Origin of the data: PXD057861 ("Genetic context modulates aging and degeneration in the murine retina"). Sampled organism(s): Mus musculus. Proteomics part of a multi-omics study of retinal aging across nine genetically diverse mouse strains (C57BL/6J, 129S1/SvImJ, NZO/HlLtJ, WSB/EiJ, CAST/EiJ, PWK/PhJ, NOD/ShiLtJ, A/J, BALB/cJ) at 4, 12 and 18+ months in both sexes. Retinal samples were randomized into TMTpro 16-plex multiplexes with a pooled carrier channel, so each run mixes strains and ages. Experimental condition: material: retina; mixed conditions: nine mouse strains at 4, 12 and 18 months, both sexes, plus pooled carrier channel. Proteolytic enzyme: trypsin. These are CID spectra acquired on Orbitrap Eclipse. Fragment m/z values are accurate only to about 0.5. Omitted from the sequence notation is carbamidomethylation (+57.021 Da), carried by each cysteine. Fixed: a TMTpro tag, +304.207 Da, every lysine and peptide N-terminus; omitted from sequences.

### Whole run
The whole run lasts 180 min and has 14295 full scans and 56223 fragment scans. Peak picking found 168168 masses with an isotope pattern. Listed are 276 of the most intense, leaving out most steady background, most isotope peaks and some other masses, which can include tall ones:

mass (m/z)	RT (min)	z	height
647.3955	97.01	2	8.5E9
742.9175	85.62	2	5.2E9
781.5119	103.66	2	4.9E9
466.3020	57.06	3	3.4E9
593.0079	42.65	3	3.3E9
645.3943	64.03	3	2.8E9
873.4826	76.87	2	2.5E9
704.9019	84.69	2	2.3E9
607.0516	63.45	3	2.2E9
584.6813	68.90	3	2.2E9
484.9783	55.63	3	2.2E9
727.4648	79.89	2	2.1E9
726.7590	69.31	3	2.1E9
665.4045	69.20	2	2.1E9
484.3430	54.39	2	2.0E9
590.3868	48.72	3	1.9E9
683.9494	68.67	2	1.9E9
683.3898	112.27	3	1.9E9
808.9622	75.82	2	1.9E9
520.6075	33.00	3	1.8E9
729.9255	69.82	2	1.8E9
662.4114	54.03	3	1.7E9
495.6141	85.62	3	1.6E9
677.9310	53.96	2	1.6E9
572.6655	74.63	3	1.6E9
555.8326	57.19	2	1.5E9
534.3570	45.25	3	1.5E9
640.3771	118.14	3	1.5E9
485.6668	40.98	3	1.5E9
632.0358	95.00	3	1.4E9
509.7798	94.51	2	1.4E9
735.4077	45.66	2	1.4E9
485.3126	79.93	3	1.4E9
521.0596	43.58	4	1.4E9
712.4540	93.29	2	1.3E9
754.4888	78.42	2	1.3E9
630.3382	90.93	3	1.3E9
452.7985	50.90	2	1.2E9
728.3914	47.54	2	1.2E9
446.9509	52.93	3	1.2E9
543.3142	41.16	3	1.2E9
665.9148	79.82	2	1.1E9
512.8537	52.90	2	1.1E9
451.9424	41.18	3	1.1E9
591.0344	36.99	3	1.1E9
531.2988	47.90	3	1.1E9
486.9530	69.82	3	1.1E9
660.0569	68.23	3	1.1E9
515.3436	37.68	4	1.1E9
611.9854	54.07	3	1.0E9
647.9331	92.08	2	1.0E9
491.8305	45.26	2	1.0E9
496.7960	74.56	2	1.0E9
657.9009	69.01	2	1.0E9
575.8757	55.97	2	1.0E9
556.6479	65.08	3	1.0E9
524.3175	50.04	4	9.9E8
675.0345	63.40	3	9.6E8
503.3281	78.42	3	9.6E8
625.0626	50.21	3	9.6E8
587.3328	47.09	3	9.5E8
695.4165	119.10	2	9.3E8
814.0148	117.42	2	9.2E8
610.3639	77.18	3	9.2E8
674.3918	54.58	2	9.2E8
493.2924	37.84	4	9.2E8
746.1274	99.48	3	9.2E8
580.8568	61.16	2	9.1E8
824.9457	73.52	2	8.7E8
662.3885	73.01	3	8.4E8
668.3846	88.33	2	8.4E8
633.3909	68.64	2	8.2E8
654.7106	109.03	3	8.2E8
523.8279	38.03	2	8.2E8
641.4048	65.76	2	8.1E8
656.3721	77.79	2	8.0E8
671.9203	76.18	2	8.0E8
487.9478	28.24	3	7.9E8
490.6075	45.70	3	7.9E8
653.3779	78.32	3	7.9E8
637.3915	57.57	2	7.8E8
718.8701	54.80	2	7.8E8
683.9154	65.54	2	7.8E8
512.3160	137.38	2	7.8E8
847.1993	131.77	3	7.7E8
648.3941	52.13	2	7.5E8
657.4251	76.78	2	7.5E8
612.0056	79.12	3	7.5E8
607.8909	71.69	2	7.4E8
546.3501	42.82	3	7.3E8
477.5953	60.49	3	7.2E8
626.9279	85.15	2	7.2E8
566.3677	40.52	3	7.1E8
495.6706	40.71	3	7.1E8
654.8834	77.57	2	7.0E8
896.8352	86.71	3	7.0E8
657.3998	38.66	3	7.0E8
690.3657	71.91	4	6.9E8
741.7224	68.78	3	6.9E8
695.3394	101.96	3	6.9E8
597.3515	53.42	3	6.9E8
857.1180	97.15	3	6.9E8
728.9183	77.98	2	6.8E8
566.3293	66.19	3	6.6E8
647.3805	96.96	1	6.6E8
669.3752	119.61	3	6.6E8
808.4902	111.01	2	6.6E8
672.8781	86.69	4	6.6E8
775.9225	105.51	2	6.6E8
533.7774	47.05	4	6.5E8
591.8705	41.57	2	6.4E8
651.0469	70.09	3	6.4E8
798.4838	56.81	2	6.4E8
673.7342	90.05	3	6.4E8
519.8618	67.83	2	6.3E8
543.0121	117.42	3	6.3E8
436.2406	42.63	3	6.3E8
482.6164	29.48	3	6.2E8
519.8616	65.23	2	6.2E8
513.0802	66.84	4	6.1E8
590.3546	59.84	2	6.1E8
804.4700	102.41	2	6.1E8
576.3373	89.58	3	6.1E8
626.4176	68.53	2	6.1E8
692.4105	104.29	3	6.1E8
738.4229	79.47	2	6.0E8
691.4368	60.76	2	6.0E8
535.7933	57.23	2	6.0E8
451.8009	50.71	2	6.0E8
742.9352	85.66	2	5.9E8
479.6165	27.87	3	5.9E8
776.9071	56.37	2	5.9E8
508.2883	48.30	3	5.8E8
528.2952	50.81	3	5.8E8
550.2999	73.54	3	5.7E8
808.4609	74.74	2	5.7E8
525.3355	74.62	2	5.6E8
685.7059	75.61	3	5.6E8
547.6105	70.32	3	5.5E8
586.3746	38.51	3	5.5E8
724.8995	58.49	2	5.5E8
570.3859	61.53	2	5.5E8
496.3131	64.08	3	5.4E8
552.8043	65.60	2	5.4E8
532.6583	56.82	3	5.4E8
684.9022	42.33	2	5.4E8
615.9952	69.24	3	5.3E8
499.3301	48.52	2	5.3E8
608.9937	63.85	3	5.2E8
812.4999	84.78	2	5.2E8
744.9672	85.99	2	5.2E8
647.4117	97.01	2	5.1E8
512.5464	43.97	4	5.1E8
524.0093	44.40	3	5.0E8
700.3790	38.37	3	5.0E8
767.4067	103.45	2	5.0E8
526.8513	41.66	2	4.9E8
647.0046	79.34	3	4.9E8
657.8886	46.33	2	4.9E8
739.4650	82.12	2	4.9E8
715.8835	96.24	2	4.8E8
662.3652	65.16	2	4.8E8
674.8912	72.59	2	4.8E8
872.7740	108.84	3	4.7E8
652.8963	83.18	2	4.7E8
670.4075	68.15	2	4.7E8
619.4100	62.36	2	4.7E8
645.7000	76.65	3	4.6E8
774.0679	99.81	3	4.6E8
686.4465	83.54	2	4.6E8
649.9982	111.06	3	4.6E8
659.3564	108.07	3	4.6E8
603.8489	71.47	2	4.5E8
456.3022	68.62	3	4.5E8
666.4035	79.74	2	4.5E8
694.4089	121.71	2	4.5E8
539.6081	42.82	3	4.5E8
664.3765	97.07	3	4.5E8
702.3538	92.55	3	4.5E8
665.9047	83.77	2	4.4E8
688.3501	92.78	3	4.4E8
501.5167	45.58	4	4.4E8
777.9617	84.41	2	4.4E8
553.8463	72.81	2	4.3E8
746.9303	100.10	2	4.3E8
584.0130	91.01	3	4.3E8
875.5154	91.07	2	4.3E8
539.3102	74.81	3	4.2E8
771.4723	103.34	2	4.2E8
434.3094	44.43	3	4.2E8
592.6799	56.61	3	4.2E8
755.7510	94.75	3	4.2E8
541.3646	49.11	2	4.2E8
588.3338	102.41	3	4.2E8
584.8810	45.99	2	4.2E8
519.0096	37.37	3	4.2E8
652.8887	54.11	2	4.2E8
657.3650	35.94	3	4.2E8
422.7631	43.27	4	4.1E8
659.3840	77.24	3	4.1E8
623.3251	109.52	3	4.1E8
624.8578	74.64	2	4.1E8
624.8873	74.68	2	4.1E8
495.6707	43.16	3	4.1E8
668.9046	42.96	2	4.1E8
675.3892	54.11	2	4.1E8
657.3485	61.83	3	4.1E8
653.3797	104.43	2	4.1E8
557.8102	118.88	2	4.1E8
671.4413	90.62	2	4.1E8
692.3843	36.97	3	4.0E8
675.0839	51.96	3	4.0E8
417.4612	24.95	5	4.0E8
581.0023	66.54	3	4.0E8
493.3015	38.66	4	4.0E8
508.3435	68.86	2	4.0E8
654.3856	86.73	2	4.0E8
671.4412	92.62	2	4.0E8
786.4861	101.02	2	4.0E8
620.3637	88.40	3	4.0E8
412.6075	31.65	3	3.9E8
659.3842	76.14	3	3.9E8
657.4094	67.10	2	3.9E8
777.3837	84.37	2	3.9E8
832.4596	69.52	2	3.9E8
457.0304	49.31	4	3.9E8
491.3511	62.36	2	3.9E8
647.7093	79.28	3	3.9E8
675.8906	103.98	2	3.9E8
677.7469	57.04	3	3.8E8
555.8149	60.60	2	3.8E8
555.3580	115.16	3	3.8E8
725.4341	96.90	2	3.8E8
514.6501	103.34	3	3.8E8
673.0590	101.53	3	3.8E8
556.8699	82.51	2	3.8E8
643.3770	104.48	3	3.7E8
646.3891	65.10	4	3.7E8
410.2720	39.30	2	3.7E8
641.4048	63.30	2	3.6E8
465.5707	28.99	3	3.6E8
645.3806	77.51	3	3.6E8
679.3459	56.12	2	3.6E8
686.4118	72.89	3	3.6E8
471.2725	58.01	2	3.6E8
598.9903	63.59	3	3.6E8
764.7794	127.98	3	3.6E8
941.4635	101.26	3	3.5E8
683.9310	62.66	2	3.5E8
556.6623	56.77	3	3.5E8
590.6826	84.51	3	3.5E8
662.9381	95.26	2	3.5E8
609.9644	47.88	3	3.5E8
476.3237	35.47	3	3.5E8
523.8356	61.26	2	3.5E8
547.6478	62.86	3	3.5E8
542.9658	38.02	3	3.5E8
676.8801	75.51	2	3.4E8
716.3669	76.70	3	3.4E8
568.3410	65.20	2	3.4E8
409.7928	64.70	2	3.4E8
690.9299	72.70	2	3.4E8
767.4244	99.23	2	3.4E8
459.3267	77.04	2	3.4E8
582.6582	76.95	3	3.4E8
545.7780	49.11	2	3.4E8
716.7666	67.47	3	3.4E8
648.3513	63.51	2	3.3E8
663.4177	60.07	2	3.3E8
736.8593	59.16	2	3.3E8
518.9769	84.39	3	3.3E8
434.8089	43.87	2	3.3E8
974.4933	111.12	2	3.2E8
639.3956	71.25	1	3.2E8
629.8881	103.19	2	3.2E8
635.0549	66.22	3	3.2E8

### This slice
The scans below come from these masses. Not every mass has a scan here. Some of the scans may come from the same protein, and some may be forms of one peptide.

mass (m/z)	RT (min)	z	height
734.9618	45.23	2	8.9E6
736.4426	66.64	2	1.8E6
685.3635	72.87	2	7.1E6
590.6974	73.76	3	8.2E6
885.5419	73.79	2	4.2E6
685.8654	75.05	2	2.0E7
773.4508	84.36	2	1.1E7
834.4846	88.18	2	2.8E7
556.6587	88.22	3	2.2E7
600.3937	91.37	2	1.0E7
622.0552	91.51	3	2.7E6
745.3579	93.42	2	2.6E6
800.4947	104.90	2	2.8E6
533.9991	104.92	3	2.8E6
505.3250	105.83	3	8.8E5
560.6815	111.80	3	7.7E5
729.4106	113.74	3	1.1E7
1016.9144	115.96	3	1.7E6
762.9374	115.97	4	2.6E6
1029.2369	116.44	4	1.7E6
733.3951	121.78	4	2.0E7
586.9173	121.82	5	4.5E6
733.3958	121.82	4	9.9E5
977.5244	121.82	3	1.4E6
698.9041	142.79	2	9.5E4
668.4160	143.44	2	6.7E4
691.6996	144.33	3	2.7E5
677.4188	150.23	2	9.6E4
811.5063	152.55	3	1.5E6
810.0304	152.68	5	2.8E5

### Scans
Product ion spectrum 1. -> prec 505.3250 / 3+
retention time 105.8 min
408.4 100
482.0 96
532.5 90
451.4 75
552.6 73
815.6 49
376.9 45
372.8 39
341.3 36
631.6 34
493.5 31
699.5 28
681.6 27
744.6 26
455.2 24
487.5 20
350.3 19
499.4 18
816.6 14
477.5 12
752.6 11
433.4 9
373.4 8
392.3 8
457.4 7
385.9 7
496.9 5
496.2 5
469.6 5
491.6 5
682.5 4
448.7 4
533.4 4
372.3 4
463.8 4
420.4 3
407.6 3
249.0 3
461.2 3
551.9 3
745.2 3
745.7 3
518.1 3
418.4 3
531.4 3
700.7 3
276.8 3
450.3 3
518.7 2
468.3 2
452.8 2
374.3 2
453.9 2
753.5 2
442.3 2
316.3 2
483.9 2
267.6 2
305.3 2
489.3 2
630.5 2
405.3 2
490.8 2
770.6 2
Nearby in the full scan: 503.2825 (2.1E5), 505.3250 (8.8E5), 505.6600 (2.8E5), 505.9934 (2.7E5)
Annotated peaks: y3^2 at 350.3, b5^2 at 372.8, y4^2 at 385.9, b6^2 at 408.4, a2 or y1-H2O at 433.4, y1 at 451.4, b7^2 at 482.0, b8^2 at 532.5, y2 at 552.6, b4 at 631.6, y3-H2O at 681.6, y3 at 699.5, y3 13C at 700.7, b5 at 744.6, y4-H2O at 752.6, y4 at 770.6, b6 at 815.6, b6 13C at 816.6
Candidates, best first:
#1 VGGLLAFTK | 0.99
Source protein: DNA polymerase delta catalytic subunit (Pold1, P52431)

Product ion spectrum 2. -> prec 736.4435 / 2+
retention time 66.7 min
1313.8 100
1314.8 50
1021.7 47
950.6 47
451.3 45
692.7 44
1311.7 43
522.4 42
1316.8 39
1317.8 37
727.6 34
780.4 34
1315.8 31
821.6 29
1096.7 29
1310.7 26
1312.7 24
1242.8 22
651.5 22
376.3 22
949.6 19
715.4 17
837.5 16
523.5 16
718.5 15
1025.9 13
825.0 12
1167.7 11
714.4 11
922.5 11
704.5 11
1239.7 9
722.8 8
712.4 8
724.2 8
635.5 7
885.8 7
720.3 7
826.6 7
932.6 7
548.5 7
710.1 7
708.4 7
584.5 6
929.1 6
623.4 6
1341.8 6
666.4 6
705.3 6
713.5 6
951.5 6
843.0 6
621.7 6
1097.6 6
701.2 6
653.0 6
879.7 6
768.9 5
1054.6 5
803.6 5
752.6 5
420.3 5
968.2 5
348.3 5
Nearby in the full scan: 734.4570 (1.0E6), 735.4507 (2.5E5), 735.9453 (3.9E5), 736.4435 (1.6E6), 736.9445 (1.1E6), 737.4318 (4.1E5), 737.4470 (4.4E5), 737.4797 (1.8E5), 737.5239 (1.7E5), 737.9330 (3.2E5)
Annotated peaks: a1 at 348.3, b1 at 376.3, y1 at 451.3, y2 at 522.4, a3 at 623.4, y3 at 635.5, b3 at 651.5, precursor-H2O^2 at 727.6, a4 at 752.6, b4 at 780.4, y5-H2O at 803.6, y5 at 821.6, b5 at 837.5, y6 at 949.6, b6 at 950.6, b6 13C at 951.5, b7 at 1021.7, y7 at 1096.7, y7 13C at 1097.6
Candidates, best first:
#1 AFQEGIAK | 0.99
Source protein: Tyrosine-protein kinase BAZ1B (Baz1b, Q9Z277)

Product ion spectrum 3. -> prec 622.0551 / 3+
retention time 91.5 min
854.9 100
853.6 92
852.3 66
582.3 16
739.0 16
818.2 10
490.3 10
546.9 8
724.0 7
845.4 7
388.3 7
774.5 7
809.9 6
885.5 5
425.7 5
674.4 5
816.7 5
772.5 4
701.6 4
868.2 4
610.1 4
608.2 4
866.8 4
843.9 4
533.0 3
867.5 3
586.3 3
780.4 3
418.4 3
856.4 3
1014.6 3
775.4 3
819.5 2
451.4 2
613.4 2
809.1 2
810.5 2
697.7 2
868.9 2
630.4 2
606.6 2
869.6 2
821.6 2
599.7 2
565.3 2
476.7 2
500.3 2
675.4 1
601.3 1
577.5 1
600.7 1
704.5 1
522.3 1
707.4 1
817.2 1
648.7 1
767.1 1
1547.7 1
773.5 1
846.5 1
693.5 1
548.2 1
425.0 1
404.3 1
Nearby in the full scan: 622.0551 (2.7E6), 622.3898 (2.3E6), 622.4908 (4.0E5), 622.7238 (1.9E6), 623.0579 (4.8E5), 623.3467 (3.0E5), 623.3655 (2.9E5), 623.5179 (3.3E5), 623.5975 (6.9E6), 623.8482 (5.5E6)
Annotated peaks: y4 at 388.3, b1 at 418.4, b3^2 at 490.3, b4^2 at 546.9, b5^2 at 582.3, y6-NH3 at 613.4, y7 at 701.6, y11^2 at 724.0, b8^2 at 739.0, y8 at 772.5, y8 13C at 773.5, b9^2 at 774.5, b10^2 at 809.9, y9-H2O at 867.5, y9 at 885.5, y10 at 1014.6
Candidates, best first:
#1 LKELAALEAAAR | 0.99
Source protein: Cyclic nucleotide-gated channel beta-1 (Cngb1, E1AZ71)

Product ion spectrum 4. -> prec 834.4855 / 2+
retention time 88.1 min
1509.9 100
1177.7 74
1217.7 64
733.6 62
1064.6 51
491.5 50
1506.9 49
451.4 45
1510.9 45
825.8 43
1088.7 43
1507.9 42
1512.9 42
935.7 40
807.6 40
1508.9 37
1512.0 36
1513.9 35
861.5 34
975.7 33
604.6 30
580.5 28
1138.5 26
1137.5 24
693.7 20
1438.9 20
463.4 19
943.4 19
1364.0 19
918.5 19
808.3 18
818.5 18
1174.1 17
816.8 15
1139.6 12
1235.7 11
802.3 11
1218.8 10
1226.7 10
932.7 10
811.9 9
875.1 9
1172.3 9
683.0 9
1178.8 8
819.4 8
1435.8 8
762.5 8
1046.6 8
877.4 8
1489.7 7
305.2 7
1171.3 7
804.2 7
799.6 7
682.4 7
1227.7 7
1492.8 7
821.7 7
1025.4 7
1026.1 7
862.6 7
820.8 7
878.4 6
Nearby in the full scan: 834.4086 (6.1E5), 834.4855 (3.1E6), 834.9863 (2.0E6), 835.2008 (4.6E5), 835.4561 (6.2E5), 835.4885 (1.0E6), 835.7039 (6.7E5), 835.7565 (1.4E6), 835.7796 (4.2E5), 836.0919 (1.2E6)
Annotated peaks: y1 at 451.4, a1 at 463.4, b1 at 491.5, y2 at 580.5, b2 at 604.6, y3 at 693.7, b3 at 733.6, y4 at 807.6, precursor-H2O^2 at 825.8, b4 at 861.5, b4 13C at 862.6, y5 at 935.7, b5 at 975.7, y6-H2O at 1046.6, y6 at 1064.6, b6 at 1088.7, y7 at 1177.7, y7 13C at 1178.8, b7 at 1217.7, b7 13C at 1218.8
Candidates, best first:
#1 WLEQNLEK | 0.99
Source protein: Cyclic nucleotide-gated channel beta-1 (Cngb1, E1AZ71)

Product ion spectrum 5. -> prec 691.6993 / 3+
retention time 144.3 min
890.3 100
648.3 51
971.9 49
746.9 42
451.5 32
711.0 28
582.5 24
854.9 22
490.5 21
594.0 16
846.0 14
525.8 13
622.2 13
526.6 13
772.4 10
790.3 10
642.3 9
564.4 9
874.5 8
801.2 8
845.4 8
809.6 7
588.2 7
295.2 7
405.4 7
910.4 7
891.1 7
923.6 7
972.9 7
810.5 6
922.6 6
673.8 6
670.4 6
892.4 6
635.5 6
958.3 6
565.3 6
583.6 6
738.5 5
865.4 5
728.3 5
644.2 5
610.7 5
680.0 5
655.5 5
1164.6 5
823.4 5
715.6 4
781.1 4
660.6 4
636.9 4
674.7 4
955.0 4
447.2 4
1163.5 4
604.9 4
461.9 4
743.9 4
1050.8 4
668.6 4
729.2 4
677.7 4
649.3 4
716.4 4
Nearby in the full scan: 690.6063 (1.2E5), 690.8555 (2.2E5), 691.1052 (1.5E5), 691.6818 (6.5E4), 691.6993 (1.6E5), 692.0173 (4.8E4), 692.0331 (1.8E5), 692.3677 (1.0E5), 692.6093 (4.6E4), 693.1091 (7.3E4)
Annotated peaks: y2 at 295.2, b7^2 at 490.5, b8^2 at 525.8, y5-H2O at 564.4, y5 or b9^2 at 582.5, y6-H2O at 635.5, b11^2 at 711.0, b4 at 738.5, b12^2 at 746.9, b13^2 at 790.3, b5 at 809.6, b14^2 at 854.9, b15^2 at 890.3, b6 at 922.6, b16^2 at 971.9, b8 at 1050.8
Candidates, best first:
#1 FQSAAIGALQEASEAYL | 0.90
Source protein: Histone H3.3 (H3-3a, P84244) (or a close relative)

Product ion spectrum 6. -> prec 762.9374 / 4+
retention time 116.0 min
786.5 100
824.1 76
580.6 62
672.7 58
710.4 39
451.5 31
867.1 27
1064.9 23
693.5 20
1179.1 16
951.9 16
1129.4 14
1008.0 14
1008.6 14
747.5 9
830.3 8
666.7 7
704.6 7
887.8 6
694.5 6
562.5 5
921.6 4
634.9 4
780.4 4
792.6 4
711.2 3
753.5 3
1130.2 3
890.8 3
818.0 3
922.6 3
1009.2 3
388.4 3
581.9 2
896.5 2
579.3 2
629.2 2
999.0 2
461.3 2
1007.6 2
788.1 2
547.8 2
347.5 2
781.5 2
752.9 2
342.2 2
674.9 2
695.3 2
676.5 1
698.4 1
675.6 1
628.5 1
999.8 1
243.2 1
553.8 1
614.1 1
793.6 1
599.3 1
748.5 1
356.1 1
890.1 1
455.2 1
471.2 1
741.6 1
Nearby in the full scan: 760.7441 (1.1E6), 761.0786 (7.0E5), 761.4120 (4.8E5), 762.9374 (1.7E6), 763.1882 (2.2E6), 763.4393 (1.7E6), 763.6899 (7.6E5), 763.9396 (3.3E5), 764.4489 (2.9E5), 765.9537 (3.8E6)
Annotated peaks: y1 at 451.5, y2-H2O at 562.5, y2 at 580.6, y3 at 693.5, y3 13C at 694.5, a4 at 753.5, y4 at 792.6, y4 13C at 793.6, b10^2 at 887.8, b5 at 896.5, y5 at 921.6, y5 13C at 922.6, b11^2 at 951.9, b12^2 at 1008.0, b13^2 at 1064.9, b14^2 at 1129.4, b15^2 at 1179.1
Candidates, best first:
#1 LYSLDSDQKDQLIEVIEK | 0.99
Source protein: AP-3 complex subunit beta-2 (Ap3b2, Q9JME5)

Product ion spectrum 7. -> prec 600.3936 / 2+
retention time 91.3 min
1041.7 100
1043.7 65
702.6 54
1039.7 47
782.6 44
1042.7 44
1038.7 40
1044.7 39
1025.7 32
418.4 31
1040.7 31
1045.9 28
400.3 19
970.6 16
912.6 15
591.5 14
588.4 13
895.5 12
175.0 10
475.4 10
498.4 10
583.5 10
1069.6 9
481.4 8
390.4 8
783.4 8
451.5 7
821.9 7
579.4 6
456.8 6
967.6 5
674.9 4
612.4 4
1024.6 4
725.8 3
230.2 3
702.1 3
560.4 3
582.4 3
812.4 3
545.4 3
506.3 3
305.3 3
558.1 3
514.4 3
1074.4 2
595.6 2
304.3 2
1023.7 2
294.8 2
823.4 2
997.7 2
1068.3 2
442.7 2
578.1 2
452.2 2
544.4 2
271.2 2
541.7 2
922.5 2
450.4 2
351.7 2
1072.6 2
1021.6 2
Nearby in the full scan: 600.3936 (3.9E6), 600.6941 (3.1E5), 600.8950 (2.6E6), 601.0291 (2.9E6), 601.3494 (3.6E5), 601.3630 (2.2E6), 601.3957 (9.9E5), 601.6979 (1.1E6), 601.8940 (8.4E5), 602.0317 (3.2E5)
Annotated peaks: y1 at 175.0, y2-NH3 at 271.2, a1 at 390.4, b1 at 418.4, b2 at 475.4, y4-NH3 at 481.4, y4 at 498.4, a3 at 560.4, b3 at 588.4, precursor-H2O^2 at 591.5, y5 at 612.4, b4 at 702.6, y7 at 782.6, y7 13C at 783.4, b6 at 912.6, a7 at 997.7, b7 at 1025.7
Candidates, best first:
#1 LGINPLLR | 0.99
Source protein: Cyclic nucleotide-gated channel beta-1 (Cngb1, E1AZ71)

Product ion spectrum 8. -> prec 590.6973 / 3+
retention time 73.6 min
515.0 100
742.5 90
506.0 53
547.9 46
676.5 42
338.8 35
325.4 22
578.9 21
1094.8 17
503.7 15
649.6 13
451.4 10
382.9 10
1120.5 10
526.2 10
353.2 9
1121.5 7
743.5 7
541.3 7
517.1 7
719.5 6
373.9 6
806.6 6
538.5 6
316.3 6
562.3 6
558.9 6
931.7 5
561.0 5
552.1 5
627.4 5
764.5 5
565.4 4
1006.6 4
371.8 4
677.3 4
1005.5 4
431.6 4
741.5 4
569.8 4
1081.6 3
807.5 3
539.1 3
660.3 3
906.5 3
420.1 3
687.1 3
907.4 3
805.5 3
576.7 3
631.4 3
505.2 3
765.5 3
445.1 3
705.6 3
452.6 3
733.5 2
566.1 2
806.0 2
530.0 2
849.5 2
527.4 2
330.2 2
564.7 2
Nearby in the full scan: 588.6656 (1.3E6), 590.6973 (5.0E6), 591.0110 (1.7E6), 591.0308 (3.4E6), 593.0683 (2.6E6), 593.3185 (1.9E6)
Annotated peaks: y3^2 at 338.8, y1 at 451.4, y7-H2O^2 at 506.0, y7^2 at 515.0, b8^2 at 547.9, y8^2 at 578.9, y9^2 at 627.4, y3 at 676.5, b4 at 742.5, b4 13C at 743.5, y6 at 931.7, b8 at 1094.8
Candidates, best first:
#1 VLPQPPGTPQK | 0.99
Source protein: Cyclic nucleotide-gated channel beta-1 (Cngb1, E1AZ71)

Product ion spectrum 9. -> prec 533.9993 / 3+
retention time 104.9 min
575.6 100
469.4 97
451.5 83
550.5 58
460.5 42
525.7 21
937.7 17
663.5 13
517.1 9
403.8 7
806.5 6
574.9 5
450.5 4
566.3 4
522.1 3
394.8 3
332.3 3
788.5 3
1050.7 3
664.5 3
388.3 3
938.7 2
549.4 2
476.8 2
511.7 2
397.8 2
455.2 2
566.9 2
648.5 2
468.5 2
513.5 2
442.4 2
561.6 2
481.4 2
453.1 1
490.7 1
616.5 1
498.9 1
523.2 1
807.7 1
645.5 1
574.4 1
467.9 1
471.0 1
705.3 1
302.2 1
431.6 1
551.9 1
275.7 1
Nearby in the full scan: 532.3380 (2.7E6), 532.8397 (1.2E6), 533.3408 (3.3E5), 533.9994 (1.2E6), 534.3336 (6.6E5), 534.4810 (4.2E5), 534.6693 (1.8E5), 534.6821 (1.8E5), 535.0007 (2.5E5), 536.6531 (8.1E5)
Annotated peaks: y3^2 at 332.3, b5-H2O^2 at 394.8, y4^2 at 397.8, b5^2 at 403.8, y1 at 451.5, b6-H2O^2 at 460.5, b6^2 at 469.4, y6^2 at 476.8, b7-H2O^2 at 517.1, b7^2 at 525.7, y2 at 550.5, b8^2 at 575.6, y3 at 663.5, y3 13C at 664.5, b5-H2O at 788.5, b5 at 806.5, b5 13C at 807.7, b6 at 937.7, b6 13C at 938.7, b7 at 1050.7
Candidates, best first:
#1 MVIGTMLVK | 0.99
Source protein: AP-3 complex subunit beta-2 (Ap3b2, Q9JME5)

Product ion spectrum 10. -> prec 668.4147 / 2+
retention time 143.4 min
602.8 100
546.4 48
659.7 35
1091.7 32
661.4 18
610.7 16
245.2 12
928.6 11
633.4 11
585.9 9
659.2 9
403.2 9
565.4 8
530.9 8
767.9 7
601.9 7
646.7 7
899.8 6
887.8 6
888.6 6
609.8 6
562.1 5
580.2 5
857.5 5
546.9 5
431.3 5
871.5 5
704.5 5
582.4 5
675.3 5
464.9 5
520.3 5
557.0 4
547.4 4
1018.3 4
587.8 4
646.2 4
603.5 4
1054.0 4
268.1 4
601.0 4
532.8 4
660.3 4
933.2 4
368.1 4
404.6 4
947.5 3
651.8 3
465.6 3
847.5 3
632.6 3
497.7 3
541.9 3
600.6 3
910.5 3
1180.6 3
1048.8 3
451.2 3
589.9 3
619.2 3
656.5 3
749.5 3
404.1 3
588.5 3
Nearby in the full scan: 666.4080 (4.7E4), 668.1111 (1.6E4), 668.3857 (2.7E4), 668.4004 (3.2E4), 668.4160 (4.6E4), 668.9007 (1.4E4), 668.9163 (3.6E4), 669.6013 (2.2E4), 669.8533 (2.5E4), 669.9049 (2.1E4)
Annotated peaks: y2 at 245.2, a4 at 633.4, precursor-H2O^2 at 659.7, b4 at 661.4, y6 at 675.3, b6 at 871.5, b7-H2O at 910.5, b7 at 928.6, b8 at 1091.7
Candidates, best first:
#1 VTGVPLGYLL | 0.99
Source protein: DNA polymerase delta catalytic subunit (Pold1, P52431)

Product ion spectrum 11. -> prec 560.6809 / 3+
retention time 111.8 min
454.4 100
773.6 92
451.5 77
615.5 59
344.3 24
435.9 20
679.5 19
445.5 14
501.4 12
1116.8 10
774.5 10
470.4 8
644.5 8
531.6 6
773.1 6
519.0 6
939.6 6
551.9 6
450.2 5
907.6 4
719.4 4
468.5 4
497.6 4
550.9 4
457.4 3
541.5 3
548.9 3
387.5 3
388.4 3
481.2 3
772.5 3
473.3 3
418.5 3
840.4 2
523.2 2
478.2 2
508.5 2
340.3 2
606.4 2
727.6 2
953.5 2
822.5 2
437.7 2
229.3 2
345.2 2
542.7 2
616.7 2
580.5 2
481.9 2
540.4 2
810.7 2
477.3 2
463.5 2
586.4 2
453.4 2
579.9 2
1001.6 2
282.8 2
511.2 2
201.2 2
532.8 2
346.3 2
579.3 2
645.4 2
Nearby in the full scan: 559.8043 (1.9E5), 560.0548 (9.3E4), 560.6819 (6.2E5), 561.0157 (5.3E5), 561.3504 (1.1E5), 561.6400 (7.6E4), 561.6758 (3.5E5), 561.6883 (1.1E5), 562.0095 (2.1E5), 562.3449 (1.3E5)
Annotated peaks: y3^2 at 340.3, b4^2 at 387.5, b1 at 418.5, b5^2 at 435.9, y5-H2O^2 at 445.5, y1 at 451.5, y5^2 at 454.4, b6^2 at 501.4, y6^2 at 519.0, b8-H2O^2 at 606.4, b8^2 at 615.5, b3 at 644.5, b3 13C at 645.4, y3 at 679.5, b4 at 773.6, b4 13C at 774.5, y5 at 907.6, b7 at 1116.8
Candidates, best first:
#1 IILEPMDLK | 0.99
Source protein: Protein polybromo-1 (Pbrm1, Q8BSQ9)

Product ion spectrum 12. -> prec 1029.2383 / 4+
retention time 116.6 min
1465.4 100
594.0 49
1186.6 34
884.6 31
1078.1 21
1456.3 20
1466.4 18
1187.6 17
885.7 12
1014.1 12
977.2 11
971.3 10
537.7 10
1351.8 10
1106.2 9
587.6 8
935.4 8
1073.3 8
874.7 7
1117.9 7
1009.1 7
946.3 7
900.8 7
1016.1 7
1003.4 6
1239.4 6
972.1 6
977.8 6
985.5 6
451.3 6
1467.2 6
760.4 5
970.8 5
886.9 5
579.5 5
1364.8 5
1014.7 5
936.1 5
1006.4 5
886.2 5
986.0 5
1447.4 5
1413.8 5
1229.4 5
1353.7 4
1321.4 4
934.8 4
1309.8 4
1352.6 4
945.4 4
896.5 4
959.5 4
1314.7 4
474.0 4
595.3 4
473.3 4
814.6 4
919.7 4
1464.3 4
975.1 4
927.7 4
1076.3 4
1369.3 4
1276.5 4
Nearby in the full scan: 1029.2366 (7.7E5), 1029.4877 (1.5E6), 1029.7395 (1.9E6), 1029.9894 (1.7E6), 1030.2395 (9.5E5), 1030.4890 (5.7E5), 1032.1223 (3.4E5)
Annotated peaks: b8^2 at 537.7, y4 at 587.6, b9^2 at 594.0, b4 at 760.4, b6 at 874.7, y7 at 884.6, y7 13C at 885.7, b9 at 1186.6, b9 13C at 1187.6, y26^2 at 1351.8
Candidates, best first:
#1 DPDQGGAQIPEPCGTGDPGSAEASGTQDTEPSLWLLR | 0.90
Source protein: Cyclic nucleotide-gated channel beta-1 (Cngb1, E1AZ71)

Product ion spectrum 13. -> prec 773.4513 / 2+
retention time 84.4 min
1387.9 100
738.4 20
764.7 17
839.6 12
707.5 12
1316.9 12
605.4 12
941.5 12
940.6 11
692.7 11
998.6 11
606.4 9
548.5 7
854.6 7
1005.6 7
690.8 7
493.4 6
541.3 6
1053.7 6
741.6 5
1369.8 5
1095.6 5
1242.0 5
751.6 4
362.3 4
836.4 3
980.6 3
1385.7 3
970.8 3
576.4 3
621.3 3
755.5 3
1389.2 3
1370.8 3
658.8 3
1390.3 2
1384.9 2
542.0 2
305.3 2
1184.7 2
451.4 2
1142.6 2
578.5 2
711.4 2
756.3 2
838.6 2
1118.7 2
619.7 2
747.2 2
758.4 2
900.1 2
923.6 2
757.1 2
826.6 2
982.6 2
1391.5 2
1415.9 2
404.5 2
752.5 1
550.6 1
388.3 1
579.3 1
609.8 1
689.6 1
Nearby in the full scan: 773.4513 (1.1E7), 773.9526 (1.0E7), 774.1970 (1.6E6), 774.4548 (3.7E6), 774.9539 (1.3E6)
Annotated peaks: y1 at 451.4, b3 at 576.4, y3 at 711.4, precursor-H2O^2 at 764.7, b7 at 1095.6, y7 at 1142.6
Candidates, best first:
#1 VGDCVFIK | 0.40
#2 MGTPYLQK | 0.10
#3 other | 0.50
More than one sequence is compatible with the scan.
Source protein: Protein polybromo-1 (Pbrm1, Q8BSQ9), if the peptide is right

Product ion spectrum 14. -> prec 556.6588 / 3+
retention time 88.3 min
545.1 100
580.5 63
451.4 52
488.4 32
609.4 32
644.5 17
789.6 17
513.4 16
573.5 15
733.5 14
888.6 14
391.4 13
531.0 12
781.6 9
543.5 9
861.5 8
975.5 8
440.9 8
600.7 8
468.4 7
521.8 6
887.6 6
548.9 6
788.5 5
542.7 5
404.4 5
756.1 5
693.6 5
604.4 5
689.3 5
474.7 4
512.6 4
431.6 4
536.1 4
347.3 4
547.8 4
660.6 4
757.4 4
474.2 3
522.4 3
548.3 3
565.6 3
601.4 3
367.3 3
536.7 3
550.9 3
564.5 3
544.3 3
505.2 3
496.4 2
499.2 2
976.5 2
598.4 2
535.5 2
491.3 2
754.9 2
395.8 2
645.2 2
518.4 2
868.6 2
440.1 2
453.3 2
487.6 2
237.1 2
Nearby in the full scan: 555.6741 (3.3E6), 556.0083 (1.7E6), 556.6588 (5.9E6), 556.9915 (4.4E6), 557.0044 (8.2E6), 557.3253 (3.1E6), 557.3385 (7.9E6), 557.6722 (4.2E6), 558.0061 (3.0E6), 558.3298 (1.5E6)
The same neutral mass as scan 4, at another charge and at about the same time. Shared peaks include that scan's b1, b2, b3, b4, b5, y1, y2 and y3.
Annotated peaks: y3^2 at 347.3, y4^2 at 404.4, y1 at 451.4, y5^2 at 468.4, b5^2 at 488.4, b1 at 491.3, b6^2 at 545.1, y2 at 580.5, b2 at 604.4, b7^2 at 609.4, y3 at 693.6, b3 at 733.5, y4-H2O at 789.6, b4 at 861.5, b5 at 975.5, b5 13C at 976.5
Candidates, best first:
#1 WLEQNLEK | 0.99
Source protein: Cyclic nucleotide-gated channel beta-1 (Cngb1, E1AZ71)

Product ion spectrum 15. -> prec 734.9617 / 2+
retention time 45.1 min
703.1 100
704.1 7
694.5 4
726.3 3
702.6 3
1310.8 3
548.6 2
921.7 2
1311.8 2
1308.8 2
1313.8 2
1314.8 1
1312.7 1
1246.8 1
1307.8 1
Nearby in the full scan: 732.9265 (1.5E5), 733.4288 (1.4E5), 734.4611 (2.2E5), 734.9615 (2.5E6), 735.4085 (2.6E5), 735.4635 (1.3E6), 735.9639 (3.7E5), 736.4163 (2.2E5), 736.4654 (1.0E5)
Annotated peaks: y2 at 548.6
Candidates, best first:
#1 RVTIM[Oxidation]PK | 0.60
#2 other | 0.40
Source protein: Histone H3.3 (H3-3a, P84244) (or a close relative), if the peptide is right

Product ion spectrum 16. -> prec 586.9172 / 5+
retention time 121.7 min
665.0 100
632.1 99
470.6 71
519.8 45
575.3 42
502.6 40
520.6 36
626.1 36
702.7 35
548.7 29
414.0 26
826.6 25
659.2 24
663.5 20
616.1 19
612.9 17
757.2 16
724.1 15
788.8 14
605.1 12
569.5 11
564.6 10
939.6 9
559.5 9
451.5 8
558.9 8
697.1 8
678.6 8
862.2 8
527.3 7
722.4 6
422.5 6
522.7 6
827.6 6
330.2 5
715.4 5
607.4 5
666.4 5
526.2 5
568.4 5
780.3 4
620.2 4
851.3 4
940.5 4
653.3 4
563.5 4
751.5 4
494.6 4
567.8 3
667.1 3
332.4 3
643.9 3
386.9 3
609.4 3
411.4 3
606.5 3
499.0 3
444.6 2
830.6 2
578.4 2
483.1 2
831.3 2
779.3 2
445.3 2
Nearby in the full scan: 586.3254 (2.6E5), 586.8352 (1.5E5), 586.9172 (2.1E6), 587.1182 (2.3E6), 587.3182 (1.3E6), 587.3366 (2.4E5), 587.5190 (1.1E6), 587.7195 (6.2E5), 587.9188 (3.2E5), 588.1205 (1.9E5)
Annotated peaks: b5^2 at 414.0, y1 at 451.5, b6^2 at 470.6, y6^2 at 502.6, b8^2 at 548.7, y7^2 at 558.9, y12^3 at 575.3, b9^2 at 605.1, y13^3 at 612.9, y8^2 at 616.1, y14^3 at 632.1, b4 at 663.5, y15^3 at 665.0, y16^3 at 702.7, y10^2 at 724.1, y17^3 at 757.2, y11^2 at 788.8, b5 at 826.6, b5 13C at 827.6, y12^2 at 862.2, b6 at 939.6, b6 13C at 940.5
Candidates, best first:
#1 ASEAYLVGLFEDTNLCAIHAK | 0.99
Source protein: Histone H3.3 (H3-3a, P84244) (or a close relative)

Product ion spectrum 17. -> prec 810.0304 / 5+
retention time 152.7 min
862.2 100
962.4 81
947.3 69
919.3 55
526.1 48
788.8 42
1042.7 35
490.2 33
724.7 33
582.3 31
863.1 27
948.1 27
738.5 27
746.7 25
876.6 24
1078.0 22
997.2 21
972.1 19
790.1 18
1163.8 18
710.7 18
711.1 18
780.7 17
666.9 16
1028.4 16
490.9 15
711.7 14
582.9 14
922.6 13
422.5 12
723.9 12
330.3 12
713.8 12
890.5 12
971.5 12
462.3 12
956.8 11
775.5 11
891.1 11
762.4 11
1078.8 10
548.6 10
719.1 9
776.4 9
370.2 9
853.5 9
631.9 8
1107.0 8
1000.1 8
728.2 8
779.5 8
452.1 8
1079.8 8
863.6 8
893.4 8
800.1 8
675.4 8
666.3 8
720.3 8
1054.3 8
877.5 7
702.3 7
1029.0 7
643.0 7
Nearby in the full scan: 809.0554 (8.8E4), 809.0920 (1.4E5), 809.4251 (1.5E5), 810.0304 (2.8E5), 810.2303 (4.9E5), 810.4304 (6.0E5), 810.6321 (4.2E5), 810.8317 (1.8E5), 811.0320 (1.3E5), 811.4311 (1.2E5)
Relative to scan 16, the neutral mass is about 1115.57 Da heavier. Shared peaks include that scan's y10^2, y11^2 and y12^2. Moved by the same mass, divided by the ion's charge: scan 16's b5^2 to 971.5 (b16^2 here), b6^2 to 1028.4 (b17^2 here).
Annotated peaks: y3^2 at 330.3, y5^2 at 422.5, b8^2 at 526.1, b9^2 at 582.3, y9^2 at 666.3, y10^2 at 723.9, b4 at 738.5, y18^3 at 780.7, y11^2 at 788.8, y12^2 at 862.2, y22^3 at 919.3, b6 at 922.6, y14^2 at 947.3, b16^2 at 971.5, b17^2 at 1028.4, b9 at 1163.8
Candidates, best first:
#1 FQSAAIGALQEASEAYLVGLFEDTNLCAIHAK | 0.99
Source protein: Histone H3.3 (H3-3a, P84244) (or a close relative)

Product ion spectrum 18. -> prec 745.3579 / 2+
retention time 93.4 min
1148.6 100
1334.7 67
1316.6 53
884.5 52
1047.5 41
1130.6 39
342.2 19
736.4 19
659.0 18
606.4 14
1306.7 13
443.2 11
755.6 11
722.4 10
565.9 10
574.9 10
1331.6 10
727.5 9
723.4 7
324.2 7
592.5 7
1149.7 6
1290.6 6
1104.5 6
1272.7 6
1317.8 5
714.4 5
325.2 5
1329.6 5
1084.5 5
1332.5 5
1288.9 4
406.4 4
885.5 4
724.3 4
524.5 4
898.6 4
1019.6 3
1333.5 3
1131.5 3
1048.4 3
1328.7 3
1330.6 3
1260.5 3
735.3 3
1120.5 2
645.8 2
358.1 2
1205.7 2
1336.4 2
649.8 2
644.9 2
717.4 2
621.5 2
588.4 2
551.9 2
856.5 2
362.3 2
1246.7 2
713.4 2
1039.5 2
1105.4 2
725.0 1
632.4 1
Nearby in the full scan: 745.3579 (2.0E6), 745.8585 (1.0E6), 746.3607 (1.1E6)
Annotated peaks: y2-H2O at 324.2, y2 at 342.2, b1 at 406.4, y3 at 443.2, b2 at 592.5, y4 at 606.4, y5-H2O at 717.4, a3 at 727.5, y5 at 735.3, precursor-H2O^2 at 736.4, b3 at 755.6, b4 at 884.5, b4 13C at 885.5, y6 at 898.6, a5 at 1019.6, b5 at 1047.5, b5 13C at 1048.4, y7 at 1084.5, b6-H2O at 1130.6, b6-H2O 13C at 1131.5, b6 at 1148.6, b6 13C at 1149.7, a7 at 1306.7, b7 at 1334.7
Candidates, best first:
#1 TWYEYTWH | 0.99
Source protein: Cyclic nucleotide-gated channel beta-1 (Cngb1, E1AZ71)

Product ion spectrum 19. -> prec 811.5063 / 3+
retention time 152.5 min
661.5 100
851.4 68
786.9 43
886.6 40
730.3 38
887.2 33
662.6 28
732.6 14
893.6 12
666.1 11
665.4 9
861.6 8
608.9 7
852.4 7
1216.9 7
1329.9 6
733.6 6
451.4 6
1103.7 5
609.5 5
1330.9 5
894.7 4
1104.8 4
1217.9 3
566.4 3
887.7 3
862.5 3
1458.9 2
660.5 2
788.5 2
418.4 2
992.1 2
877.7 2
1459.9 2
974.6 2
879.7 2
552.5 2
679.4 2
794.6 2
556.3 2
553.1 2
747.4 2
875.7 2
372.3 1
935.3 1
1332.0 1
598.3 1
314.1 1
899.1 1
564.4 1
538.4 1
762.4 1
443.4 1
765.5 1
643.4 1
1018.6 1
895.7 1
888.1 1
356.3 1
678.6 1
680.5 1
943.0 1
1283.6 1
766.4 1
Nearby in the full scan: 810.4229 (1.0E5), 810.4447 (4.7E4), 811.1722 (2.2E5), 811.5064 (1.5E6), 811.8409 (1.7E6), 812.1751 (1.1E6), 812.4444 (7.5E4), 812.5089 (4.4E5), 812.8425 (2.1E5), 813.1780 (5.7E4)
Annotated peaks: b1 at 418.4, y1 at 451.4, b3-H2O at 660.5, y3 at 661.5, y3 13C at 662.6, y9^2 or b9^2 at 665.4, b10^2 at 730.3, y4 at 732.6, y4 13C at 733.6, b11^2 at 786.9, b12^2 at 851.4, y5 at 861.6, y5 13C at 862.5, b13^2 at 886.6, b5 at 893.6, b5 13C at 894.7, b10 at 1458.9, b10 13C at 1459.9
Candidates, best first:
#1 IFLSQPILLELEAPLK | 0.99
Source protein: Serine/threonine-protein phosphatase PP1-gamma catalytic subunit (Ppp1cc, P63087) (or a close relative)

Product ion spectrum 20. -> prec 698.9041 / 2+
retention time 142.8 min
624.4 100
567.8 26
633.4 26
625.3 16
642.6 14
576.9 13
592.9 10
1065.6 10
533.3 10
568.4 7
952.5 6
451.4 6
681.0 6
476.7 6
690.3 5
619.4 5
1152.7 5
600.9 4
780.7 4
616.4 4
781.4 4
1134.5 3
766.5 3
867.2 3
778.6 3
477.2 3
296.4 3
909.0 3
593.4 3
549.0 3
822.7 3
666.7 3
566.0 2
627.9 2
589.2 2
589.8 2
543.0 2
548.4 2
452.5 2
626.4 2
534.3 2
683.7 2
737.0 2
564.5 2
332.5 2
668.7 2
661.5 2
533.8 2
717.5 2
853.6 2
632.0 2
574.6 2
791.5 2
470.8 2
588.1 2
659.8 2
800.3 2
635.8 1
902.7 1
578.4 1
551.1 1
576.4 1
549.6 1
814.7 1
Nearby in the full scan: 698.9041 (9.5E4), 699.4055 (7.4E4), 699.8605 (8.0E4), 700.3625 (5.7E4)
Annotated peaks: b4 at 619.4, b5 at 766.5, y7 at 778.6, b7 at 952.5, b8 at 1065.6, b9-H2O at 1134.5, b9 at 1152.7
Candidates, best first:
#1 AGSVFGEISLL | 0.90
Source protein: Cyclic nucleotide-gated channel beta-1 (Cngb1, E1AZ71) (or a close relative)

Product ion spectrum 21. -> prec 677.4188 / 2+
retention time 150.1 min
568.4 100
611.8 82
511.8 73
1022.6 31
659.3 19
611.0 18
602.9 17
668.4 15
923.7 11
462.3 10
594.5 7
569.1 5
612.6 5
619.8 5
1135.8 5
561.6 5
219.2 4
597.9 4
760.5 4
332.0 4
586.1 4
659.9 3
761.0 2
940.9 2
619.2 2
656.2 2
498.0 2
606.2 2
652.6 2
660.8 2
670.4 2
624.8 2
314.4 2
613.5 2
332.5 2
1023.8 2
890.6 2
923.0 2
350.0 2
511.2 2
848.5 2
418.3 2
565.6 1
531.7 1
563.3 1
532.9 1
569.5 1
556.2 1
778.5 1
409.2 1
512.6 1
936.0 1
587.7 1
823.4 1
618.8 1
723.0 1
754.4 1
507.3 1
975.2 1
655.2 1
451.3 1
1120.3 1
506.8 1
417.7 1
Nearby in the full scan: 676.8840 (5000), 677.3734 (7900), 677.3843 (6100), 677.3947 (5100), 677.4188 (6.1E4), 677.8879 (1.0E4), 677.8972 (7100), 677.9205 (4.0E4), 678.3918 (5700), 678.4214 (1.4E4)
Annotated peaks: y2 at 219.2, y5 at 594.5, precursor-H2O^2 at 668.4, b4 at 760.5, b5 at 923.7, b6 at 1022.6, b6 13C at 1023.8, b7 at 1135.8
Candidates, best first:
#1 LLTQYVLSL | 0.85
#2 other | 0.15
Source protein: AP-3 complex subunit beta-2 (Ap3b2, Q9JME5)

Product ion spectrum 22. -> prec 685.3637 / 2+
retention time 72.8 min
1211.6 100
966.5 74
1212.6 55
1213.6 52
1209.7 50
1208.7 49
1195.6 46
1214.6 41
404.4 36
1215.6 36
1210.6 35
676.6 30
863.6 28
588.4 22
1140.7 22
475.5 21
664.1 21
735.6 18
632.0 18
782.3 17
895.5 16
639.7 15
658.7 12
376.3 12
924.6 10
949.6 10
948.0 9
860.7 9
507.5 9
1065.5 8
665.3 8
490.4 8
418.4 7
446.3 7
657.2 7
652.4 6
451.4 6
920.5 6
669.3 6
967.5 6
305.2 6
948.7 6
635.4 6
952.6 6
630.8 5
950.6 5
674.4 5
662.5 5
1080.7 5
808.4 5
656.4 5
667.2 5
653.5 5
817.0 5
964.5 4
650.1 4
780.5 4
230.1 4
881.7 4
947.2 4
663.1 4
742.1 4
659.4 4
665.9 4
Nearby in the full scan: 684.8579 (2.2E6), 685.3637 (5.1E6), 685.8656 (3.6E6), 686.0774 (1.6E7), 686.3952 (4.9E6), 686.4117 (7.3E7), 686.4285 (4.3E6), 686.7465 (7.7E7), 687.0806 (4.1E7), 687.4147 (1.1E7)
Annotated peaks: a1 at 376.3, b1 at 404.4, b2 at 475.5, b3 at 588.4, y5 at 635.4, precursor-H2O^2 at 676.6, b4 at 735.6, y6 at 782.3, b5 at 863.6, y7 at 895.5, b6 at 920.5, y8 at 966.5, y8 13C at 967.5, b7 at 1080.7, b8 at 1195.6
Candidates, best first:
#1 VALFQGCDR | 0.99
Source protein: Cyclic nucleotide-gated channel beta-1 (Cngb1, E1AZ71)

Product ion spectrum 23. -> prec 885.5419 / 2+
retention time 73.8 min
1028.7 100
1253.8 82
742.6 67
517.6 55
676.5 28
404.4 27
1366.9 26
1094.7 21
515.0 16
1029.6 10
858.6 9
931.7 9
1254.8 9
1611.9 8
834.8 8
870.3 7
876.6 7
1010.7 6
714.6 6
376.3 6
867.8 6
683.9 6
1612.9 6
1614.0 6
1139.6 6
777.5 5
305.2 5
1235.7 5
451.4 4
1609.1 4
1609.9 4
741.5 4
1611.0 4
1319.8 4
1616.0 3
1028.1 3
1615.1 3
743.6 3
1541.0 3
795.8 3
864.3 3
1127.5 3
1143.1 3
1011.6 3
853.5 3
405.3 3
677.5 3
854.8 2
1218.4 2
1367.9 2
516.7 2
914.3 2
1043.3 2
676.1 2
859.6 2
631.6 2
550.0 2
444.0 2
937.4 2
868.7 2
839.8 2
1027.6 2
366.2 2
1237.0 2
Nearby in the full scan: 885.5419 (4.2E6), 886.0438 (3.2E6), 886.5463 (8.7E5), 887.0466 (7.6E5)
The same neutral mass as scan 8, in a different charge state and at about the same time. The peaks in common include scan 8's b4, b8, y1, y3, y6 and y7^2.
Annotated peaks: b1 at 404.4, b1 13C at 405.3, y1 at 451.4, y7^2 at 515.0, b2 at 517.6, y3 at 676.5, y3 13C at 677.5, y10^2 at 683.9, a4 at 714.6, b4 at 742.6, b4 13C at 743.6, y4 at 777.5, precursor-H2O^2 at 876.6, y6 at 931.7, y7-H2O at 1010.7, y7 at 1028.7, y7 13C at 1029.6, b8 at 1094.7, y9-H2O at 1235.7, y9 at 1253.8, y9 13C at 1254.8, b10 at 1319.8, y10 at 1366.9, y10 13C at 1367.9
Candidates, best first:
#1 VLPQPPGTPQK | 0.99
Source protein: Cyclic nucleotide-gated channel beta-1 (Cngb1, E1AZ71)

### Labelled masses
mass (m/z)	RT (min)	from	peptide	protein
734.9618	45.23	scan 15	RVTIM[Oxidation]PK (uncertain)	H3-3a (or a close relative), if the peptide is right
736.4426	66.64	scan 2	AFQEGIAK	Baz1b
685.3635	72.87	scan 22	VALFQGCDR	Cngb1
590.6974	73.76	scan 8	VLPQPPGTPQK	Cngb1
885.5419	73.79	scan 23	VLPQPPGTPQK	Cngb1
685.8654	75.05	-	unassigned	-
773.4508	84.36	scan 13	VGDCVFIK (only a guess)	Pbrm1, if the peptide is right
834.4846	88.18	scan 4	WLEQNLEK	Cngb1
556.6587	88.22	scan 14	WLEQNLEK	Cngb1
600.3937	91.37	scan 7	LGINPLLR	Cngb1
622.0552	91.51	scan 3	LKELAALEAAAR	Cngb1
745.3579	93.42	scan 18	TWYEYTWH	Cngb1
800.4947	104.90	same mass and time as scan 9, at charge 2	MVIGTMLVK	Ap3b2
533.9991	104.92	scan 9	MVIGTMLVK	Ap3b2
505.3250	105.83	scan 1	VGGLLAFTK	Pold1
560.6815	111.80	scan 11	IILEPMDLK	Pbrm1
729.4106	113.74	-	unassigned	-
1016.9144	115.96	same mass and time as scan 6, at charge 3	LYSLDSDQKDQLIEVIEK	Ap3b2
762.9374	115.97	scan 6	LYSLDSDQKDQLIEVIEK	Ap3b2
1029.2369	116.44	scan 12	DPDQGGAQIPEPCGTGDPGSAEASGTQDTEPSLWLLR	Cngb1
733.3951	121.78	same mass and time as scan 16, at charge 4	ASEAYLVGLFEDTNLCAIHAK	H3-3a (or a close relative)
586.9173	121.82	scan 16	ASEAYLVGLFEDTNLCAIHAK	H3-3a (or a close relative)
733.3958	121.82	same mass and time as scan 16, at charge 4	ASEAYLVGLFEDTNLCAIHAK	H3-3a (or a close relative)
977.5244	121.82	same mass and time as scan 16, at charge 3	ASEAYLVGLFEDTNLCAIHAK	H3-3a (or a close relative)
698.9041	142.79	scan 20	AGSVFGEISLL	Cngb1 (or a close relative)
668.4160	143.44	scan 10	VTGVPLGYLL	Pold1
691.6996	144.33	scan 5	FQSAAIGALQEASEAYL	H3-3a (or a close relative)
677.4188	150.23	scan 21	LLTQYVLSL	Ap3b2
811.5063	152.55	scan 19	IFLSQPILLELEAPLK	Ppp1cc (or a close relative)
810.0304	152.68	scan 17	FQSAAIGALQEASEAYLVGLFEDTNLCAIHAK	H3-3a (or a close relative)

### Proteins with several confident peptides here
- Scans 1 and 10: 2 peptides of DNA polymerase delta catalytic subunit (Pold1, P52431). These scans cover residues 536-545 and 997-1005 of its 1105 residues.
- Scans 3, 4, 7, 8, 12, 14, 18, 20, 22 and 23: 8 peptides of Cyclic nucleotide-gated channel beta-1 (Cngb1, E1AZ71). These scans cover residues 8-18, 164-208, 831-838, 995-1002, 1036-1044, 1100-1110 and 1212-1223 of its 1325 residues. 1 of the peptides could also come from a close relative.
- Scans 5, 16 and 17: 3 peptides of Histone H3.3 (H3-3a, P84244). These scans cover residues 85-116 of its 136 residues. Each could also come from a close relative. Scan 15 may belong here too.
- Scans 6, 9 and 21: 3 peptides of AP-3 complex subunit beta-2 (Ap3b2, Q9JME5). These scans cover residues 172-189, 558-566 and 1066-1074 of its 1082 residues.